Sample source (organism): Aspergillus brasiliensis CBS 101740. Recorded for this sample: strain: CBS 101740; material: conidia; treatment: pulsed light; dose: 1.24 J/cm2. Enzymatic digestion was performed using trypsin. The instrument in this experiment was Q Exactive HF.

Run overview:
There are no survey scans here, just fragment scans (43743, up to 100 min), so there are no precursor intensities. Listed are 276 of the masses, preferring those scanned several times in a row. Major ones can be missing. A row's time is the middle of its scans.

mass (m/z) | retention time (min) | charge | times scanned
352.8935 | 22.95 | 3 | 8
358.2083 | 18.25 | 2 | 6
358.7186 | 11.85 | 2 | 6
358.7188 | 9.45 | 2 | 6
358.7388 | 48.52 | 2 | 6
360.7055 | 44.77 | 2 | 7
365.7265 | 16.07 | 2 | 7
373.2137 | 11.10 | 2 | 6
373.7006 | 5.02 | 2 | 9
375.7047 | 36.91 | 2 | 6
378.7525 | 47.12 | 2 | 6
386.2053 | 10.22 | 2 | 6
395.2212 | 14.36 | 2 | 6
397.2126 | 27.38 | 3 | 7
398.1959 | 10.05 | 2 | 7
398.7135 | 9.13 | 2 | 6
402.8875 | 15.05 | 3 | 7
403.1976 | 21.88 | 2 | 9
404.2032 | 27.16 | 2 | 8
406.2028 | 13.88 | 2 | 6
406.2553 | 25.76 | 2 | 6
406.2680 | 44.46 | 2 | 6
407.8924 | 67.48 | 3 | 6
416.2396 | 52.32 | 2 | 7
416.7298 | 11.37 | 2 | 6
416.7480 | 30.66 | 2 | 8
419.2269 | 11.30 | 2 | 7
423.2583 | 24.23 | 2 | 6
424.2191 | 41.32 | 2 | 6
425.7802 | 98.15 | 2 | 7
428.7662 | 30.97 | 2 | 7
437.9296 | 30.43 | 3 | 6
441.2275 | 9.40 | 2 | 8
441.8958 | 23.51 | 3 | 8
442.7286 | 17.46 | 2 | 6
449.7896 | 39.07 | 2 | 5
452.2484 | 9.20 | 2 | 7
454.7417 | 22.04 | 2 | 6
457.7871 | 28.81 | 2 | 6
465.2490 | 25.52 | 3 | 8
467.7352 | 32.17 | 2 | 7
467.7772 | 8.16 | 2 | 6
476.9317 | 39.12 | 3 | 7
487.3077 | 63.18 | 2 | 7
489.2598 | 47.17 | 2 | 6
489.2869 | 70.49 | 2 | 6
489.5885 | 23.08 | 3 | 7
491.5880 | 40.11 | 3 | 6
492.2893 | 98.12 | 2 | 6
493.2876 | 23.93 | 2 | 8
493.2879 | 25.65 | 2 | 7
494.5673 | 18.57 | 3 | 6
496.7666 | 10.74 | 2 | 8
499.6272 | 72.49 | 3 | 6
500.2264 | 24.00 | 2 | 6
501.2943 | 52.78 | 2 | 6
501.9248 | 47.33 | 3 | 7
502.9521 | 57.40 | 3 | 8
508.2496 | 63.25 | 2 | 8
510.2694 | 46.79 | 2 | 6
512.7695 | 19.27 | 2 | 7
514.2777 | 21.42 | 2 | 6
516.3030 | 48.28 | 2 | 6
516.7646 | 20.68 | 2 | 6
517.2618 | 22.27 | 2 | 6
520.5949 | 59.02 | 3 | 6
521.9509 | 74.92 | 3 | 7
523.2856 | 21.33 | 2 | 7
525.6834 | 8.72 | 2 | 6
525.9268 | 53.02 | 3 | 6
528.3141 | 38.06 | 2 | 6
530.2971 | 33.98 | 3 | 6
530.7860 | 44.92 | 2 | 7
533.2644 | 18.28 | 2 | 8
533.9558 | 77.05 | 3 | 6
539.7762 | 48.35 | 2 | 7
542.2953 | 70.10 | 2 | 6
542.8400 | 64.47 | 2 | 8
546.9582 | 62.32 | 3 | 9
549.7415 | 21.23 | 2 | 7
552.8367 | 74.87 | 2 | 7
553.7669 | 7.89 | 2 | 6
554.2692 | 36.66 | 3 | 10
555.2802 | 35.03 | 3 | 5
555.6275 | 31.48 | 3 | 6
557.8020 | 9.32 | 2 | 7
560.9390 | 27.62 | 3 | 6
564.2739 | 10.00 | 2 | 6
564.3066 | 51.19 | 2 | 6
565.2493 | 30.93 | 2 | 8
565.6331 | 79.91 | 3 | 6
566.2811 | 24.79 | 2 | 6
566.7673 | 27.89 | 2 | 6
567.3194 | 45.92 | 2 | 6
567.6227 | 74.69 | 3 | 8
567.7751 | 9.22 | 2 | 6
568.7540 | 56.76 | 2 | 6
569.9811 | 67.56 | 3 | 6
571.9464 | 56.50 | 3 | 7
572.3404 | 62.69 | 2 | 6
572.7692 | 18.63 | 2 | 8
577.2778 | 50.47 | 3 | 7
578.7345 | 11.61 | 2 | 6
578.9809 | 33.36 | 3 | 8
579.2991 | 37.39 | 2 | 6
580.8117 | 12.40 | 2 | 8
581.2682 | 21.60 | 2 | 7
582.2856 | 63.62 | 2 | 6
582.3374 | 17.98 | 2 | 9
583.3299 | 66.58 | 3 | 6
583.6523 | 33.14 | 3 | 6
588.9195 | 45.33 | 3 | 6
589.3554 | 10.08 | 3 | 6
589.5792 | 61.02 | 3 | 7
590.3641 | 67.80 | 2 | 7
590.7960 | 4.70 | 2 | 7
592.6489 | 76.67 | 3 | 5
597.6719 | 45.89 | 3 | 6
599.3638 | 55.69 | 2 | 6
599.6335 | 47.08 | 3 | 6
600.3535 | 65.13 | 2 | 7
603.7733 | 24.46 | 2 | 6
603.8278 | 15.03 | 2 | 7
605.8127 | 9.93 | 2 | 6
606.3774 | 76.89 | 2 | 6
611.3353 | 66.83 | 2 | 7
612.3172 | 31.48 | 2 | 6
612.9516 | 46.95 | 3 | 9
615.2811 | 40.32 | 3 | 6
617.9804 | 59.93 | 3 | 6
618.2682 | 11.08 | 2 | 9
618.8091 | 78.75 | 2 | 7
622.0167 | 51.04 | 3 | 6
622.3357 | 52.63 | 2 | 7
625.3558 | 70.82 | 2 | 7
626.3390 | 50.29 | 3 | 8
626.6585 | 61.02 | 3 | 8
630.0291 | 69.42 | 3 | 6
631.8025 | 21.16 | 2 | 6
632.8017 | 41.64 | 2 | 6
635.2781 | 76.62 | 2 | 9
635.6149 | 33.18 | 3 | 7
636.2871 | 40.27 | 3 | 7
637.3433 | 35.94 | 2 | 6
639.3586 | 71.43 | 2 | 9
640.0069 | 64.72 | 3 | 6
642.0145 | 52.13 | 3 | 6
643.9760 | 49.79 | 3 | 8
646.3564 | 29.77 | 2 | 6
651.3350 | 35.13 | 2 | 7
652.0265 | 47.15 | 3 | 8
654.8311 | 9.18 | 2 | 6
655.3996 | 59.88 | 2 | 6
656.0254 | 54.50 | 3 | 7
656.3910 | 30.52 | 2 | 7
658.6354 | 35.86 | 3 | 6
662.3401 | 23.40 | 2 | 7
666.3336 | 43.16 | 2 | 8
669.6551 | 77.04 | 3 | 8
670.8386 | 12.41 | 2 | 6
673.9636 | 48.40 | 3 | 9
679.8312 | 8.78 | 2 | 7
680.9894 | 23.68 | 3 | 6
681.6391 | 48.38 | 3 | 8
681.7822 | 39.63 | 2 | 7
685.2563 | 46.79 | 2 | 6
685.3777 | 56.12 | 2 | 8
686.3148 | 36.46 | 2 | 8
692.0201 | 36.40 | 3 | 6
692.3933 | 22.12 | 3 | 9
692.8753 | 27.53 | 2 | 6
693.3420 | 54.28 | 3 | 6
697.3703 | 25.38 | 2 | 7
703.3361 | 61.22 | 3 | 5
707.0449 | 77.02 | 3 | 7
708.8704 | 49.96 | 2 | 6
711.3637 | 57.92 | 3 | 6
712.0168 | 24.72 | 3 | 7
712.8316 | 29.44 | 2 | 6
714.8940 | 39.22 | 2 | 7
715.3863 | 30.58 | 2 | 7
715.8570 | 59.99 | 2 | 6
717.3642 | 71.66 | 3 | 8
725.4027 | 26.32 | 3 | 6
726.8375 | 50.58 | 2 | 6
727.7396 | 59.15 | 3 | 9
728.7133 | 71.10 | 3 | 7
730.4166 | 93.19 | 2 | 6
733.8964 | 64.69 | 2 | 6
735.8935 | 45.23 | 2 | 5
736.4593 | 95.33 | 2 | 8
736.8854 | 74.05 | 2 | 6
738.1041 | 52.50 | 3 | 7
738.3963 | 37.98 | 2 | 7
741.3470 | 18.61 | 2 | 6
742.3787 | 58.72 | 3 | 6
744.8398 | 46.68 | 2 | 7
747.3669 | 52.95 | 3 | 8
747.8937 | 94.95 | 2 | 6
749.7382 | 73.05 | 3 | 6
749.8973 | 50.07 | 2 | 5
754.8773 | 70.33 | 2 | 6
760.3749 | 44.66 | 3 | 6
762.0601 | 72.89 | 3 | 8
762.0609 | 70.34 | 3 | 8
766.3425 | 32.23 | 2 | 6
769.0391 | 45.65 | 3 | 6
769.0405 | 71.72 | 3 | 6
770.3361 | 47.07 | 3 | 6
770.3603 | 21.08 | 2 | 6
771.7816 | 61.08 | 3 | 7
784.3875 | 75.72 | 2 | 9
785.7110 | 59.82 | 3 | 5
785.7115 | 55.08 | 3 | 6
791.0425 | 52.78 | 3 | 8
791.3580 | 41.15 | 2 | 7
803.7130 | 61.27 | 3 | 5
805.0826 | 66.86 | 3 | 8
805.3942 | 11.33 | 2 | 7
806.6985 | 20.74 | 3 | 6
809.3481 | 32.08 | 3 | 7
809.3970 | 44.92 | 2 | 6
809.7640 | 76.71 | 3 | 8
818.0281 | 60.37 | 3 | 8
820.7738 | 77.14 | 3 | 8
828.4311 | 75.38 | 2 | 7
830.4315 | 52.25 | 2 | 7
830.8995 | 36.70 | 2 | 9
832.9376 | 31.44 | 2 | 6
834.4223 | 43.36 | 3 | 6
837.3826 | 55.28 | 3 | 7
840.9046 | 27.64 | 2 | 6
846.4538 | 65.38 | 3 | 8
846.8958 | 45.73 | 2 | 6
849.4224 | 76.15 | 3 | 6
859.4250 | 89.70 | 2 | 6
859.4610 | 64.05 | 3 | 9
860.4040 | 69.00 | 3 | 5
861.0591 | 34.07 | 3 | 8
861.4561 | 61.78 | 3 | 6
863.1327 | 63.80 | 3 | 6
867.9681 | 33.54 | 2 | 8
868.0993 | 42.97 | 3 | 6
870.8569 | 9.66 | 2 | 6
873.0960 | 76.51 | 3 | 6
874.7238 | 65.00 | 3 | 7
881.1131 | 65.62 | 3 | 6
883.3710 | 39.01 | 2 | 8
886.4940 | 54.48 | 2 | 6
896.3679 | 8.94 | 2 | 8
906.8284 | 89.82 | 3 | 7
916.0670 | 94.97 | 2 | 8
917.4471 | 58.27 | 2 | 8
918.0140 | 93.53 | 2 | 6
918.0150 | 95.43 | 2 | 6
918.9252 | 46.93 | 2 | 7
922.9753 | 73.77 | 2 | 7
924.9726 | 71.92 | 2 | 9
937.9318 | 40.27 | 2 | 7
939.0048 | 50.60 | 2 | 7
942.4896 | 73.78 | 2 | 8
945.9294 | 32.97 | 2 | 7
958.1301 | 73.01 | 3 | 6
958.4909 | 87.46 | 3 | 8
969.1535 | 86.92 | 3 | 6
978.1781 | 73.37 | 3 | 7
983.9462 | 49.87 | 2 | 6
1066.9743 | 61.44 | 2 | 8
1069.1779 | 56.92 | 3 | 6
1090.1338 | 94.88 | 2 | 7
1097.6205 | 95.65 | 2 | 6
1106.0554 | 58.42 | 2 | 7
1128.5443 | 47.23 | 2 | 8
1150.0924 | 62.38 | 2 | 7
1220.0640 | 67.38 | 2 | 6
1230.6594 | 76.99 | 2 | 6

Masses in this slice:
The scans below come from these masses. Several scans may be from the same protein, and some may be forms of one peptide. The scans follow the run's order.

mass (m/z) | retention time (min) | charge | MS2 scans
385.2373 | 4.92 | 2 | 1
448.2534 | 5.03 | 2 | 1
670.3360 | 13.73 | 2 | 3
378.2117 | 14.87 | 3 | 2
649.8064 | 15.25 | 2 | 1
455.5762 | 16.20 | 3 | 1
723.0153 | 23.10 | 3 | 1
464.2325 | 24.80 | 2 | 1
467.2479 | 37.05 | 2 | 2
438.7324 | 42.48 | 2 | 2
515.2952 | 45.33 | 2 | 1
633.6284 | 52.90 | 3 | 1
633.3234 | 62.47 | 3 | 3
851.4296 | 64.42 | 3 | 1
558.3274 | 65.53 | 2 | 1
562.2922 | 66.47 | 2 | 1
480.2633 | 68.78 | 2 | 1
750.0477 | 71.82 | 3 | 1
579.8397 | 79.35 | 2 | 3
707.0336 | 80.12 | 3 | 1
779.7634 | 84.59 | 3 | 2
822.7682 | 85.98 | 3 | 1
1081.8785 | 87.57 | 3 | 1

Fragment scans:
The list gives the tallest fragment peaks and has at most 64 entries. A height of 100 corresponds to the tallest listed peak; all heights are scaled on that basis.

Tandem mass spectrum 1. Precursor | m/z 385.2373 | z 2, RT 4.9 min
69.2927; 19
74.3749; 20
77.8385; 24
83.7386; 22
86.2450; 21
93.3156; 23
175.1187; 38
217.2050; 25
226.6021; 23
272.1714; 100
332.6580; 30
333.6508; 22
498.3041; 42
Proposed peptide: KGQAIPR (80%)
Source protein: Piwi domain-containing protein (ASPBRDRAFT_125843, A0A1L9UJC6), if the peptide is right
Ions assigned: 175.1187 = y1, 272.1714 = y2, 498.3041 = b5

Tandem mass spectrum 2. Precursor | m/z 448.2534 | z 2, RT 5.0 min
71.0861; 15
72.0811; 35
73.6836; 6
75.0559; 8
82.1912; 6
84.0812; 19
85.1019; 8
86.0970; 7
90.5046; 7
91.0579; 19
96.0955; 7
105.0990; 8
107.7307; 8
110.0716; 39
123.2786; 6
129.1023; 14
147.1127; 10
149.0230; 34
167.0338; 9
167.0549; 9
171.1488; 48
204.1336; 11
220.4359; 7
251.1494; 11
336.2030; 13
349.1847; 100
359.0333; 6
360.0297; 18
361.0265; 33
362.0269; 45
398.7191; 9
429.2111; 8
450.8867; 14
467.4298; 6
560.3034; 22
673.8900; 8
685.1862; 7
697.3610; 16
Proposed peptide: VVHIENGK (99%)
Source protein: EthD domain-containing protein (ASPBRDRAFT_164061, A0A1L9U3Z6)
Ions assigned: 147.1127 = y1, 204.1336 = y2, 560.3034 = y5, 697.3610 = y6, 349.1847 = y6(2+), 398.7191 = y7(2+), 336.2030 = b3, 129.1023 = y1-18, 429.2111 = y4-18, 171.1488 = a2, 251.1494 = int(HI), 72.0811 = imm V, 84.0812 = imm K-17, 86.0970 = imm L/I, 110.0716 = imm H

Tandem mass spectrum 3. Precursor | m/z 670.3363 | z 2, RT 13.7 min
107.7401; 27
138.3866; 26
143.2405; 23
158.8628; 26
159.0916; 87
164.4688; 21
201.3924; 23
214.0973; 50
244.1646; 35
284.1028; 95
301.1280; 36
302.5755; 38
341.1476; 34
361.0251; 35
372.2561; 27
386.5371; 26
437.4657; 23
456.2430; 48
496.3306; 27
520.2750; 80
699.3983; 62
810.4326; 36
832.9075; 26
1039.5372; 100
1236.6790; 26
Proposed peptide: WNPDQPTEKPK (90%)
Source protein: Succinate dehydrogenase [ubiquinone] iron-sulfur subunit, mitochondrial (ASPBRDRAFT_50121, A0A1L9UZM1)
Ions assigned: 244.1646 = y2, 372.2561 = y3, 699.3983 = y6, 1039.5372 = y9, 520.2750 = y9(2+), 301.1280 = b2, 810.4326 = y7-17, 284.1028 = b2-17, 456.2430 = int(PTEK), 159.0916 = imm W

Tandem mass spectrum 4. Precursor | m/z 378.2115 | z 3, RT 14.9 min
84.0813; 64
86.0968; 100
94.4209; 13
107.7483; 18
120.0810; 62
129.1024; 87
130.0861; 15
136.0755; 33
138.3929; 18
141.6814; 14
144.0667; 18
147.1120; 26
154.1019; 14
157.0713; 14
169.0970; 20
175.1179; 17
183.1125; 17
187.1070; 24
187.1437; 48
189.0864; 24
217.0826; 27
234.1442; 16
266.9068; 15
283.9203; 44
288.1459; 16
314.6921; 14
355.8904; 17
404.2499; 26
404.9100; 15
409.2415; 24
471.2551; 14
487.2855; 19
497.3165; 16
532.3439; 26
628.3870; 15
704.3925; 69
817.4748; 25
Proposed peptide: VDTLGDKGLSK (99%)
Source protein: Pathogenesis associated protein Cap20 (ASPBRDRAFT_44872, A0A1L9UG54)
Ions assigned: 147.1120 = y1, 234.1442 = y2, 404.2499 = y4, 532.3439 = y5, 704.3925 = y7, 817.4748 = y8, 409.2415 = y8(2+), 129.1024 = y1-18, 130.0861 = y1-17, 187.1070 = a2, 84.0813 = imm K-17, 86.0968 = imm L/I

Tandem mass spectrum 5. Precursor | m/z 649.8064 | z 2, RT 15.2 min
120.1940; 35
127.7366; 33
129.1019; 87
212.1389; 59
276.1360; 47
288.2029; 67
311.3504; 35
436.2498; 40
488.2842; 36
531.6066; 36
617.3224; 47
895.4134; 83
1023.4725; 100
Proposed peptide: M(+15.99)KQDYEAEIR (99%)
Source protein: Transcriptional repressor Tup1 N-terminal domain-containing protein (ASPBRDRAFT_77492, A0A1L9UC97)
Ions assigned: 288.2029 = y2, 488.2842 = y4, 617.3224 = y5, 895.4134 = y7, 1023.4725 = y8, 276.1360 = b2, 212.1389 = b2-64

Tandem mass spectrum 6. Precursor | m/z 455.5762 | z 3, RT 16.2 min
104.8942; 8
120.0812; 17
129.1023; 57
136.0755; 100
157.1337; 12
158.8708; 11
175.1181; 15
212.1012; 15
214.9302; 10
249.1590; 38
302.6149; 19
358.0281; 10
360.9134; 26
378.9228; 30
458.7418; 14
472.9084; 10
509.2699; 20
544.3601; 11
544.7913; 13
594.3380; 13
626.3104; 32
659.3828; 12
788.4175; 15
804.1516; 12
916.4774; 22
Proposed peptide: YLATGAEDKQIR (99%)
Source protein: Transcriptional repressor Tup1 N-terminal domain-containing protein (ASPBRDRAFT_77492, A0A1L9UC97)
Ions assigned: 175.1181 = y1, 544.3601 = y4, 659.3828 = y5, 788.4175 = y6, 916.4774 = y8, 458.7418 = y8(2+), 509.2699 = y9(2+), 544.7913 = y10(2+), 249.1590 = a2, 136.0755 = imm Y

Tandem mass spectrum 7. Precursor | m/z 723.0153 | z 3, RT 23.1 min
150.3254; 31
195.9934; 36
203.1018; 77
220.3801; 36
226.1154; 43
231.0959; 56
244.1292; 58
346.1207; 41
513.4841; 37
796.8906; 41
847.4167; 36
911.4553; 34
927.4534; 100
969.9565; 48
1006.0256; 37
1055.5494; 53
Proposed peptide: TEDKTEAEAHKFGTQFAEK (90%)
Source protein: EthD domain-containing protein (ASPBRDRAFT_164061, A0A1L9U3Z6)
Ions assigned: 927.4534 = y8, 1055.5494 = y9, 796.8906 = y14(2+), 847.4167 = y15(2+), 911.4553 = y16(2+), 231.0959 = b2, 346.1207 = b3, 203.1018 = a2, 244.1292 = int(DK)

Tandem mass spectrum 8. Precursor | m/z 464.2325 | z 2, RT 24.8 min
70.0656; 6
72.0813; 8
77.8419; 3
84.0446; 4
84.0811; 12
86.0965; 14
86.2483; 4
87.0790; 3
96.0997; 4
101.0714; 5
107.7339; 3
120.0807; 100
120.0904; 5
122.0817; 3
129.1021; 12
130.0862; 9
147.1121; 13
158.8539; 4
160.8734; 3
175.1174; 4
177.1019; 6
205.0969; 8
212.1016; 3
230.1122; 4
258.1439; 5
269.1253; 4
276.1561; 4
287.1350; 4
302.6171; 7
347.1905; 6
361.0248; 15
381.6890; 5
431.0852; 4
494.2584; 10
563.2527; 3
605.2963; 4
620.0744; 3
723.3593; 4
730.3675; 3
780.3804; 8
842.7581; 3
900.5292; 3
Proposed peptide: FGTQFAEK (99%)
Source protein: EthD domain-containing protein (ASPBRDRAFT_164061, A0A1L9U3Z6)
Ions assigned: 147.1121 = y1, 276.1561 = y2, 347.1905 = y3, 494.2584 = y4, 723.3593 = y6, 780.3804 = y7, 205.0969 = b2, 129.1021 = y1-18, 130.0862 = y1-17, 258.1439 = y2-18, 605.2963 = y5-17, 381.6890 = y7-18(2+), 563.2527 = b5-18, 177.1019 = a2, 212.1016 = int(TQ-18), 230.1122 = int(TQ), 269.1253 = int(GTQ-18), 287.1350 = int(GTQ), 84.0446 = imm E-18, 84.0811 = imm K-17, 101.0714 = imm Q, 120.0807 = imm F

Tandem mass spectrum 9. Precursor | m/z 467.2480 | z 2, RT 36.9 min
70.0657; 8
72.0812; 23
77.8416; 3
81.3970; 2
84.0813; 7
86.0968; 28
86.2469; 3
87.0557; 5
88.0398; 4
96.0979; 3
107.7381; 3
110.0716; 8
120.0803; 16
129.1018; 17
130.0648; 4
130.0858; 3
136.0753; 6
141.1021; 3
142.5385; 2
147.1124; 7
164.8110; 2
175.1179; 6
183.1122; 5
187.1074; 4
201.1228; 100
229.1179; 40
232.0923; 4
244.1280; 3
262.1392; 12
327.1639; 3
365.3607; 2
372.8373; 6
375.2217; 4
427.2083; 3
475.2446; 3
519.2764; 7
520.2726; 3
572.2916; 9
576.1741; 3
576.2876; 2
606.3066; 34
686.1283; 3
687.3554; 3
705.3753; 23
Proposed peptide: DLVSGSLDK (99%)
Source protein: Transcriptional repressor Tup1 N-terminal domain-containing protein (ASPBRDRAFT_77492, A0A1L9UC97)
Ions assigned: 147.1124 = y1, 262.1392 = y2, 375.2217 = y3, 519.2764 = y5, 606.3066 = y6, 705.3753 = y7, 229.1179 = b2, 129.1018 = y1-18, 130.0858 = y1-17, 244.1280 = y2-18, 88.0398 = a1, 201.1228 = a2, 187.1074 = int(VS), 232.0923 = int(SGS), 72.0812 = imm V, 84.0813 = imm K-17, 86.0968 = imm L/I

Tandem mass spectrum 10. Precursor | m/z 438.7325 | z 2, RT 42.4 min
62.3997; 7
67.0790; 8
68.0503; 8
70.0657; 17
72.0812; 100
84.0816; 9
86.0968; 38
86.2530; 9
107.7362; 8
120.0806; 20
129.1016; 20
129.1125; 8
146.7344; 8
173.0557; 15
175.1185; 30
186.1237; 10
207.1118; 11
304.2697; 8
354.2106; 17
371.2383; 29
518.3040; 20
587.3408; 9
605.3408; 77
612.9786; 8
Proposed peptide: DGVSFPVR (99%)
Source protein: Pathogenesis associated protein Cap20 (ASPBRDRAFT_44872, A0A1L9UG54)
Ions assigned: 175.1185 = y1, 371.2383 = y3, 518.3040 = y4, 605.3408 = y5, 173.0557 = b2, 354.2106 = y3-17, 70.0657 = imm P, 72.0812 = imm V, 120.0806 = imm F, 129.1125 = imm R

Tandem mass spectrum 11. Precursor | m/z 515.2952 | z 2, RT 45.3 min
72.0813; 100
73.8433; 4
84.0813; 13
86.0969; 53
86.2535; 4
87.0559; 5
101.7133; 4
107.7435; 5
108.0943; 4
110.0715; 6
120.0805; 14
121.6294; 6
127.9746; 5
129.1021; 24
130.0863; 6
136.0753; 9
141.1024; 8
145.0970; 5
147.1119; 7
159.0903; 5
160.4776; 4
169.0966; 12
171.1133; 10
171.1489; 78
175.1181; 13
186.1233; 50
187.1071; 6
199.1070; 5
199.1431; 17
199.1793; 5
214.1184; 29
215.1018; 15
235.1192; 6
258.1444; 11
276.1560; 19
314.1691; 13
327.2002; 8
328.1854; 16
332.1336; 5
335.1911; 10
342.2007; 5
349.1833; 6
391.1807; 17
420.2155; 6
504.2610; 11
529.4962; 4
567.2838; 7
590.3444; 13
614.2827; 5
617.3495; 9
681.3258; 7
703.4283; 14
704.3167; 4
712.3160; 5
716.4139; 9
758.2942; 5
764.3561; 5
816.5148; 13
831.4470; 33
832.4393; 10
Proposed peptide: VVDVLLDEK (99%)
Source protein: Aminopeptidase (ASPBRDRAFT_55767, A0A1L9UHS6)
Ions assigned: 147.1119 = y1, 276.1560 = y2, 391.1807 = y3, 504.2610 = y4, 617.3495 = y5, 716.4139 = y6, 831.4470 = y7, 199.1431 = b2, 314.1691 = b3, 129.1021 = y1-18, 130.0863 = y1-17, 258.1444 = y2-18, 171.1489 = a2, 187.1071 = int(VD-28), 215.1018 = int(VD), 328.1854 = int(DVL), 342.2007 = int(LLD), 72.0813 = imm V, 84.0813 = imm K-17, 86.0969 = imm L/I
Likely also present: HPDVDTVVNFASSR, 3+, precursor 515.25. Ions: 175.1181 = y1, 235.1192 = b2, 349.1833 = y3, 420.2155 = y4, 567.2838 = y5, 681.3258 = y6, 764.3561 = b7

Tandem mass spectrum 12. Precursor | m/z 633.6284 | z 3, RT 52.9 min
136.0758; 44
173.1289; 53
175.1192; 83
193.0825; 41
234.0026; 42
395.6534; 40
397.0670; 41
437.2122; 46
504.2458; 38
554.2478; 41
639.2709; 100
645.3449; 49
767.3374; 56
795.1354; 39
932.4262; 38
Proposed peptide: LSSHWSSFVTQSDFDR (90%)
Source protein: glucan 1,3-beta-glucosidase (ASPBRDRAFT_625046, A0A1L9UFY5)
Ions assigned: 175.1192 = y1, 437.2122 = y3, 639.2709 = y5, 767.3374 = y6, 932.4262 = b8, 173.1289 = a2

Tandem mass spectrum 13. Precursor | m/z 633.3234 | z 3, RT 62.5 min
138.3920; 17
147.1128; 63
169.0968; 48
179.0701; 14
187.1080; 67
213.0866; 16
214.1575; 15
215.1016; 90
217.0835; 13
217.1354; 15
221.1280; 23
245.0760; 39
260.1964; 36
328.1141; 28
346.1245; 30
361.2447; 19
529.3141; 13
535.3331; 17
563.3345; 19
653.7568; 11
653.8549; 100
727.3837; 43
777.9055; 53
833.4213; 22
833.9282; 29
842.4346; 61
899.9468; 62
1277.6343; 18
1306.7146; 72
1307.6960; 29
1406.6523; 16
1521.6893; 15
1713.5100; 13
Proposed peptide: VDETFPFIRDDTTTLK (99%)
Source protein: Pathogenesis associated protein Cap20 (ASPBRDRAFT_44872, A0A1L9UG54)
Ions assigned: 147.1128 = y1, 260.1964 = y2, 361.2447 = y3, 563.3345 = y5, 1306.7146 = y11, 653.8549 = y11(2+), 727.3837 = y12(2+), 777.9055 = y13(2+), 842.4346 = y14(2+), 899.9468 = y15(2+), 215.1016 = b2, 833.4213 = y14-18(2+), 833.9282 = y14-17(2+), 187.1080 = a2, 217.0835 = int(DT), 245.0760 = int(DE), 328.1141 = int(DET-18), 346.1245 = int(DET)

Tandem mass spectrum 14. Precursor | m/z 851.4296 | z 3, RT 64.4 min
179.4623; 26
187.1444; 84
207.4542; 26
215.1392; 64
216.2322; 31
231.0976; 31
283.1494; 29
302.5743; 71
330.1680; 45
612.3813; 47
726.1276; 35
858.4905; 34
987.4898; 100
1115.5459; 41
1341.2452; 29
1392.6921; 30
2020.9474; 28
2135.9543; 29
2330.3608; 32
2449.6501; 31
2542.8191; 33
Proposed peptide: TLDLASSDEVKNQDIYM(+15.99)PLGGLR at M+1 (60%)
Source protein: Aminopeptidase (ASPBRDRAFT_55767, A0A1L9UHS6), if the peptide is right
Ions assigned: 612.3813 = y6, 1392.6921 = y12, 215.1392 = b2, 330.1680 = b3, 2020.9474 = y18-17, 187.1444 = a2

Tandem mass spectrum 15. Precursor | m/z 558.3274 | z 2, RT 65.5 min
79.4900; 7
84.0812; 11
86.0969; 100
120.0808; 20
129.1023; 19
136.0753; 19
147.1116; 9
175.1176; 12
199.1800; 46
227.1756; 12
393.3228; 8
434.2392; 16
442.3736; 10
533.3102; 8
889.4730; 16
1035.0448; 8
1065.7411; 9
Proposed peptide: LLELNVWTK (85%)
Source protein: FAD/NAD(P)-binding domain-containing protein (ASPBRDRAFT_30847, A0A1L9UHM4)
Ions assigned: 147.1116 = y1, 434.2392 = y3, 533.3102 = y4, 889.4730 = y7, 227.1756 = b2, 129.1023 = y1-18, 199.1800 = a2, 84.0812 = imm K-17, 86.0969 = imm L/I

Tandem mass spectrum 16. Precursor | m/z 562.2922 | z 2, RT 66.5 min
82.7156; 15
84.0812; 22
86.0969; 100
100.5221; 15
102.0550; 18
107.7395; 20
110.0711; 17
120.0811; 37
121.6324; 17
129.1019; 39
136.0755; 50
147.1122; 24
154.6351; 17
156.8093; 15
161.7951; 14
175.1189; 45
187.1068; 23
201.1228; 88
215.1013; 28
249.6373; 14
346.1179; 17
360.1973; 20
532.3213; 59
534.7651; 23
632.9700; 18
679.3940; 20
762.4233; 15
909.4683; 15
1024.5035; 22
Proposed peptide: VDETFPFIR (99%)
Source protein: Pathogenesis associated protein Cap20 (ASPBRDRAFT_44872, A0A1L9UG54)
Ions assigned: 175.1189 = y1, 532.3213 = y4, 679.3940 = y5, 909.4683 = y7, 1024.5035 = y8, 215.1013 = b2, 762.4233 = y6-18, 187.1068 = a2, 86.0969 = imm L/I, 102.0550 = imm E, 120.0811 = imm F

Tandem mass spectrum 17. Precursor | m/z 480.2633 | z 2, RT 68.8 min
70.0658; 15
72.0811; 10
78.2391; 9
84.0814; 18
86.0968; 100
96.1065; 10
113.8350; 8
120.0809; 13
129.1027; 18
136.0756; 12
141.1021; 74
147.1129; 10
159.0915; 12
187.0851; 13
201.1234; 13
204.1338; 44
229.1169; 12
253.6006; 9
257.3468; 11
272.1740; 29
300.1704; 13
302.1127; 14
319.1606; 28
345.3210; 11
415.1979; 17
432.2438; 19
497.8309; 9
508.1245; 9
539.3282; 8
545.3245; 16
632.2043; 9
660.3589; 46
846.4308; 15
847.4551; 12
Proposed peptide: LWDILDGK (99%)
Source protein: Transcriptional repressor Tup1 N-terminal domain-containing protein (ASPBRDRAFT_77492, A0A1L9UC97)
Ions assigned: 147.1129 = y1, 204.1338 = y2, 319.1606 = y3, 432.2438 = y4, 545.3245 = y5, 660.3589 = y6, 846.4308 = y7, 300.1704 = b2, 415.1979 = b3, 129.1027 = y1-18, 272.1740 = a2, 201.1234 = int(DI-28), 229.1169 = int(DI), 302.1127 = int(WD), 84.0814 = imm K-17, 86.0968 = imm L/I, 159.0915 = imm W

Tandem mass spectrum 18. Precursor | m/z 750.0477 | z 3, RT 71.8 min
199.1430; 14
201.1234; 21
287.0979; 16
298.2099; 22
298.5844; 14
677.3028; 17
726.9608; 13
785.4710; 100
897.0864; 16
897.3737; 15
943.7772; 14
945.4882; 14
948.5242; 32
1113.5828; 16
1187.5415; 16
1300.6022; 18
Proposed peptide: TGDVRPDEDTTLYPVMLGLR (60%)
Source protein: Aminopeptidase (ASPBRDRAFT_55767, A0A1L9UHS6), if the peptide is right
Ions assigned: 785.4710 = y7, 948.5242 = y8, 1300.6022 = b12

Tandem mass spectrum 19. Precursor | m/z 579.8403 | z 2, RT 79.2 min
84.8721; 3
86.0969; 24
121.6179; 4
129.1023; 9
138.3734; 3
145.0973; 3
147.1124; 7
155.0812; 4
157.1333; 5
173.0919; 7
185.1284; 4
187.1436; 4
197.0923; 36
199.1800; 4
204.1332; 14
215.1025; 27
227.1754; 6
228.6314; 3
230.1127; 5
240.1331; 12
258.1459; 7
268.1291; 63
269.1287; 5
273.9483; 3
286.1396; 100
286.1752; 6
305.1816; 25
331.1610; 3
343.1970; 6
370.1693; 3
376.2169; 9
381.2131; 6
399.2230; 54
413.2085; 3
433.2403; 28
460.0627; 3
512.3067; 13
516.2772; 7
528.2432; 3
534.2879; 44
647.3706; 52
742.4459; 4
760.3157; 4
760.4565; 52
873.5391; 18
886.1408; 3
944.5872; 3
Proposed peptide: (+42.01)-ATALLITGATGK (99%)
Source protein: NmrA-like domain-containing protein (ASPBRDRAFT_36379, A0A1L9UZQ4)
Ions assigned: 147.1124 = y1, 204.1332 = y2, 305.1816 = y3, 376.2169 = y4, 433.2403 = y5, 534.2879 = y6, 647.3706 = y7, 760.4565 = y8, 873.5391 = y9, 215.1025 = b2, 286.1396 = b3, 399.2230 = b4, 512.3067 = b5, 129.1023 = y1-18, 516.2772 = y6-18, 742.4459 = y8-18, 197.0923 = b2-18, 268.1291 = b3-18, 381.2131 = b4-18, 258.1459 = a3, 145.0973 = int(TA-28), 155.0812 = int(TA-18), 157.1333 = int(AL-28), 173.0919 = int(TA), 185.1284 = int(AL), 199.1800 = int(LL-28), 227.1754 = int(LL), 230.1127 = int(TGA), 286.1752 = int(TAL), 331.1610 = int(TGAT), 343.1970 = int(ITGA), 86.0969 = imm L/I

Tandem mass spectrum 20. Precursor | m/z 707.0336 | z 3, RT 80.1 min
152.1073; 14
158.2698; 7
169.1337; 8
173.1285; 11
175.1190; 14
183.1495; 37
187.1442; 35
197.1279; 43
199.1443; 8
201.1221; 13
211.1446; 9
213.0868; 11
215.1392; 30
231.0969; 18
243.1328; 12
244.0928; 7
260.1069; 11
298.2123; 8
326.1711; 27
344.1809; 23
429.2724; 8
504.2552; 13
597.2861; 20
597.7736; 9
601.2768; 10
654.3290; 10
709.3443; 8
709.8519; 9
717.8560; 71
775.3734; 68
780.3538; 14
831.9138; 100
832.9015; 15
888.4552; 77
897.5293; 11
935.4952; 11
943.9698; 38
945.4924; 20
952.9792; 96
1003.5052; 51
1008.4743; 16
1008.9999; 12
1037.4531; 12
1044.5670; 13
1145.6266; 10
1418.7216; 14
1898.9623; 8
Proposed peptide: LTELLDQLRQEFENQSR (99%)
Source protein: Transcriptional repressor Tup1 N-terminal domain-containing protein (ASPBRDRAFT_77492, A0A1L9UC97)
Ions assigned: 175.1190 = y1, 504.2552 = y4, 780.3538 = y6, 1037.4531 = y8, 597.2861 = y9(2+), 717.8560 = y11(2+), 775.3734 = y12(2+), 831.9138 = y13(2+), 888.4552 = y14(2+), 952.9792 = y15(2+), 1003.5052 = y16(2+), 215.1392 = b2, 344.1809 = b3, 709.3443 = y11-17(2+), 943.9698 = y15-18(2+), 197.1279 = b2-18, 326.1711 = b3-18, 187.1442 = a2, 213.0868 = int(TE-18), 231.0969 = int(TE), 243.1328 = int(EL), 244.0928 = int(DQ), 709.8519 = y11-17(2+) iso1

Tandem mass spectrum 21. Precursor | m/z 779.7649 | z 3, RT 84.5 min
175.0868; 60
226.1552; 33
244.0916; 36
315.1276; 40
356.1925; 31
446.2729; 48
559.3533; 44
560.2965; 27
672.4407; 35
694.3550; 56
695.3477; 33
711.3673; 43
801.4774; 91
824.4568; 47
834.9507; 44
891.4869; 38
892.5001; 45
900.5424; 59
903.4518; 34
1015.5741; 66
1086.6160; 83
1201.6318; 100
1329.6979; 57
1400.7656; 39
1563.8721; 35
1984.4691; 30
Proposed peptide: QGGAVINALLAQDADVEILAVTR (99%)
Source protein: NmrA-like domain-containing protein (ASPBRDRAFT_36379, A0A1L9UZQ4)
Ions assigned: 446.2729 = y4, 559.3533 = y5, 672.4407 = y6, 801.4774 = y7, 900.5424 = y8, 1015.5741 = y9, 1086.6160 = y10, 1201.6318 = y11, 1329.6979 = y12, 1400.7656 = y13, 711.3673 = b8, 824.4568 = b9, 694.3550 = b8-17, 244.0916 = int(QD), 315.1276 = int(AQD)

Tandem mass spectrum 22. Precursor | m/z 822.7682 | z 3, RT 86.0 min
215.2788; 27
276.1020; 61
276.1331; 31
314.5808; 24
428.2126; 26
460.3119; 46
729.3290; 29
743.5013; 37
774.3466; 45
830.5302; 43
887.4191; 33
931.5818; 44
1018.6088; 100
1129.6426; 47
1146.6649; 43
Proposed peptide: AGM(+15.99)IADAGALAASGFQSTSGLLSLLK (90%)
Source protein: Aminopeptidase (ASPBRDRAFT_55767, A0A1L9UHS6)
Ions assigned: 460.3119 = y4, 743.5013 = y7, 830.5302 = y8, 931.5818 = y9, 1018.6088 = y10, 1146.6649 = y11, 276.1020 = b3, 774.3466 = b9, 887.4191 = b10, 1129.6426 = y11-17, 276.1331 = int(FQ)

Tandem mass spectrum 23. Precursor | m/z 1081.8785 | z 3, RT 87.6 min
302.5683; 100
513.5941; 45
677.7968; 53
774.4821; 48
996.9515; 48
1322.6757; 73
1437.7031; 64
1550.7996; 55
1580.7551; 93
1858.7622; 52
Proposed peptide: (+42.01)-ADQEVPHATFDTILILDFGSQYTHLLTR (60%)
Source protein: GMP synthase [glutamine-hydrolyzing] (ASPBRDRAFT_116373, A0A1L9UUL8), if the peptide is right
Ions assigned: 1322.6757 = y11, 1437.7031 = y12, 1550.7996 = y13, 677.7968 = b12(2+), 1580.7551 = b14

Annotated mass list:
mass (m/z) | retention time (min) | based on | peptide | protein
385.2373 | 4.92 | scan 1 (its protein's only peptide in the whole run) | KGQAIPR (uncertain) | Piwi domain-containing protein (A0A1L9UJC6), if the peptide is right (rests on one peptide)
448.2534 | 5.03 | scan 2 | VVHIENGK | EthD domain-containing protein (A0A1L9U3Z6)
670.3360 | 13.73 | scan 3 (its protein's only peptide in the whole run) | WNPDQPTEKPK | Succinate dehydrogenase [ubiquinone] iron-sulfur subunit, mitochondrial (A0A1L9UZM1) (rests on one peptide)
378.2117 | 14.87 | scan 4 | VDTLGDKGLSK | Pathogenesis associated protein Cap20 (A0A1L9UG54)
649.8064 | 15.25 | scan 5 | M(+15.99)KQDYEAEIR | Transcriptional repressor Tup1 N-terminal domain-containing protein (A0A1L9UC97)
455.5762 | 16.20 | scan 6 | YLATGAEDKQIR | Transcriptional repressor Tup1 N-terminal domain-containing protein (A0A1L9UC97)
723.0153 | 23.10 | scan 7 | TEDKTEAEAHKFGTQFAEK | EthD domain-containing protein (A0A1L9U3Z6)
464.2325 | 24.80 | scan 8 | FGTQFAEK | EthD domain-containing protein (A0A1L9U3Z6)
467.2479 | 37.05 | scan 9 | DLVSGSLDK | Transcriptional repressor Tup1 N-terminal domain-containing protein (A0A1L9UC97)
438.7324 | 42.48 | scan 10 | DGVSFPVR | Pathogenesis associated protein Cap20 (A0A1L9UG54)
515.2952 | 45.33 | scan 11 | VVDVLLDEK | Aminopeptidase (A0A1L9UHS6)
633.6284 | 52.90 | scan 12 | LSSHWSSFVTQSDFDR | glucan 1,3-beta-glucosidase (A0A1L9UFY5)
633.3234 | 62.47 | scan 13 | VDETFPFIRDDTTTLK | Pathogenesis associated protein Cap20 (A0A1L9UG54)
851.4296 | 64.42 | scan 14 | TLDLASSDEVKNQDIYM(+15.99)PLGGLR at M+1 (uncertain) | Aminopeptidase (A0A1L9UHS6), if the peptide is right
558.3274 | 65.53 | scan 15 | LLELNVWTK | FAD/NAD(P)-binding domain-containing protein (A0A1L9UHM4)
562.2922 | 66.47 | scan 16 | VDETFPFIR | Pathogenesis associated protein Cap20 (A0A1L9UG54)
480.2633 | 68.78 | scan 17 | LWDILDGK | Transcriptional repressor Tup1 N-terminal domain-containing protein (A0A1L9UC97)
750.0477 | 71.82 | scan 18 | TGDVRPDEDTTLYPVMLGLR (uncertain) | Aminopeptidase (A0A1L9UHS6), if the peptide is right
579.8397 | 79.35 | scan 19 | (+42.01)-ATALLITGATGK | NmrA-like domain-containing protein (A0A1L9UZQ4)
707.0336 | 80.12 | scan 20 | LTELLDQLRQEFENQSR | Transcriptional repressor Tup1 N-terminal domain-containing protein (A0A1L9UC97)
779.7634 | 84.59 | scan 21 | QGGAVINALLAQDADVEILAVTR | NmrA-like domain-containing protein (A0A1L9UZQ4)
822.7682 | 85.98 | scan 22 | AGM(+15.99)IADAGALAASGFQSTSGLLSLLK | Aminopeptidase (A0A1L9UHS6)
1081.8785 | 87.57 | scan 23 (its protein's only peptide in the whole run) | (+42.01)-ADQEVPHATFDTILILDFGSQYTHLLTR (uncertain) | GMP synthase [glutamine-hydrolyzing] (A0A1L9UUL8), if the peptide is right (rests on one peptide)

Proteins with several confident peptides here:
- Scans 2, 7 and 8: 3 peptides of EthD domain-containing protein (ASPBRDRAFT_164061, A0A1L9U3Z6). These scans cover residues 20-38 and 135-142 of its 171 residues.
- Scans 4, 10, 13 and 16: 4 peptides of Pathogenesis associated protein Cap20 (ASPBRDRAFT_44872, A0A1L9UG54). These scans cover residues 82-108 and 113-120 of its 188 residues.
- Scans 5, 6, 9, 17 and 20: 5 peptides of Transcriptional repressor Tup1 N-terminal domain-containing protein (ASPBRDRAFT_77492, A0A1L9UC97). These scans cover residues 16-32, 65-74, 346-357, 400-407 and 474-482 of its 591 residues.
- Scans 11 and 22: 2 peptides of Aminopeptidase (ASPBRDRAFT_55767, A0A1L9UHS6). These scans cover residues 295-303 and 576-601 of its 881 residues. Scans 14 and 18 may belong here too.
- Scans 19 and 21: 2 peptides of NmrA-like domain-containing protein (ASPBRDRAFT_36379, A0A1L9UZQ4). These scans cover residues 2-36 of its 100 residues.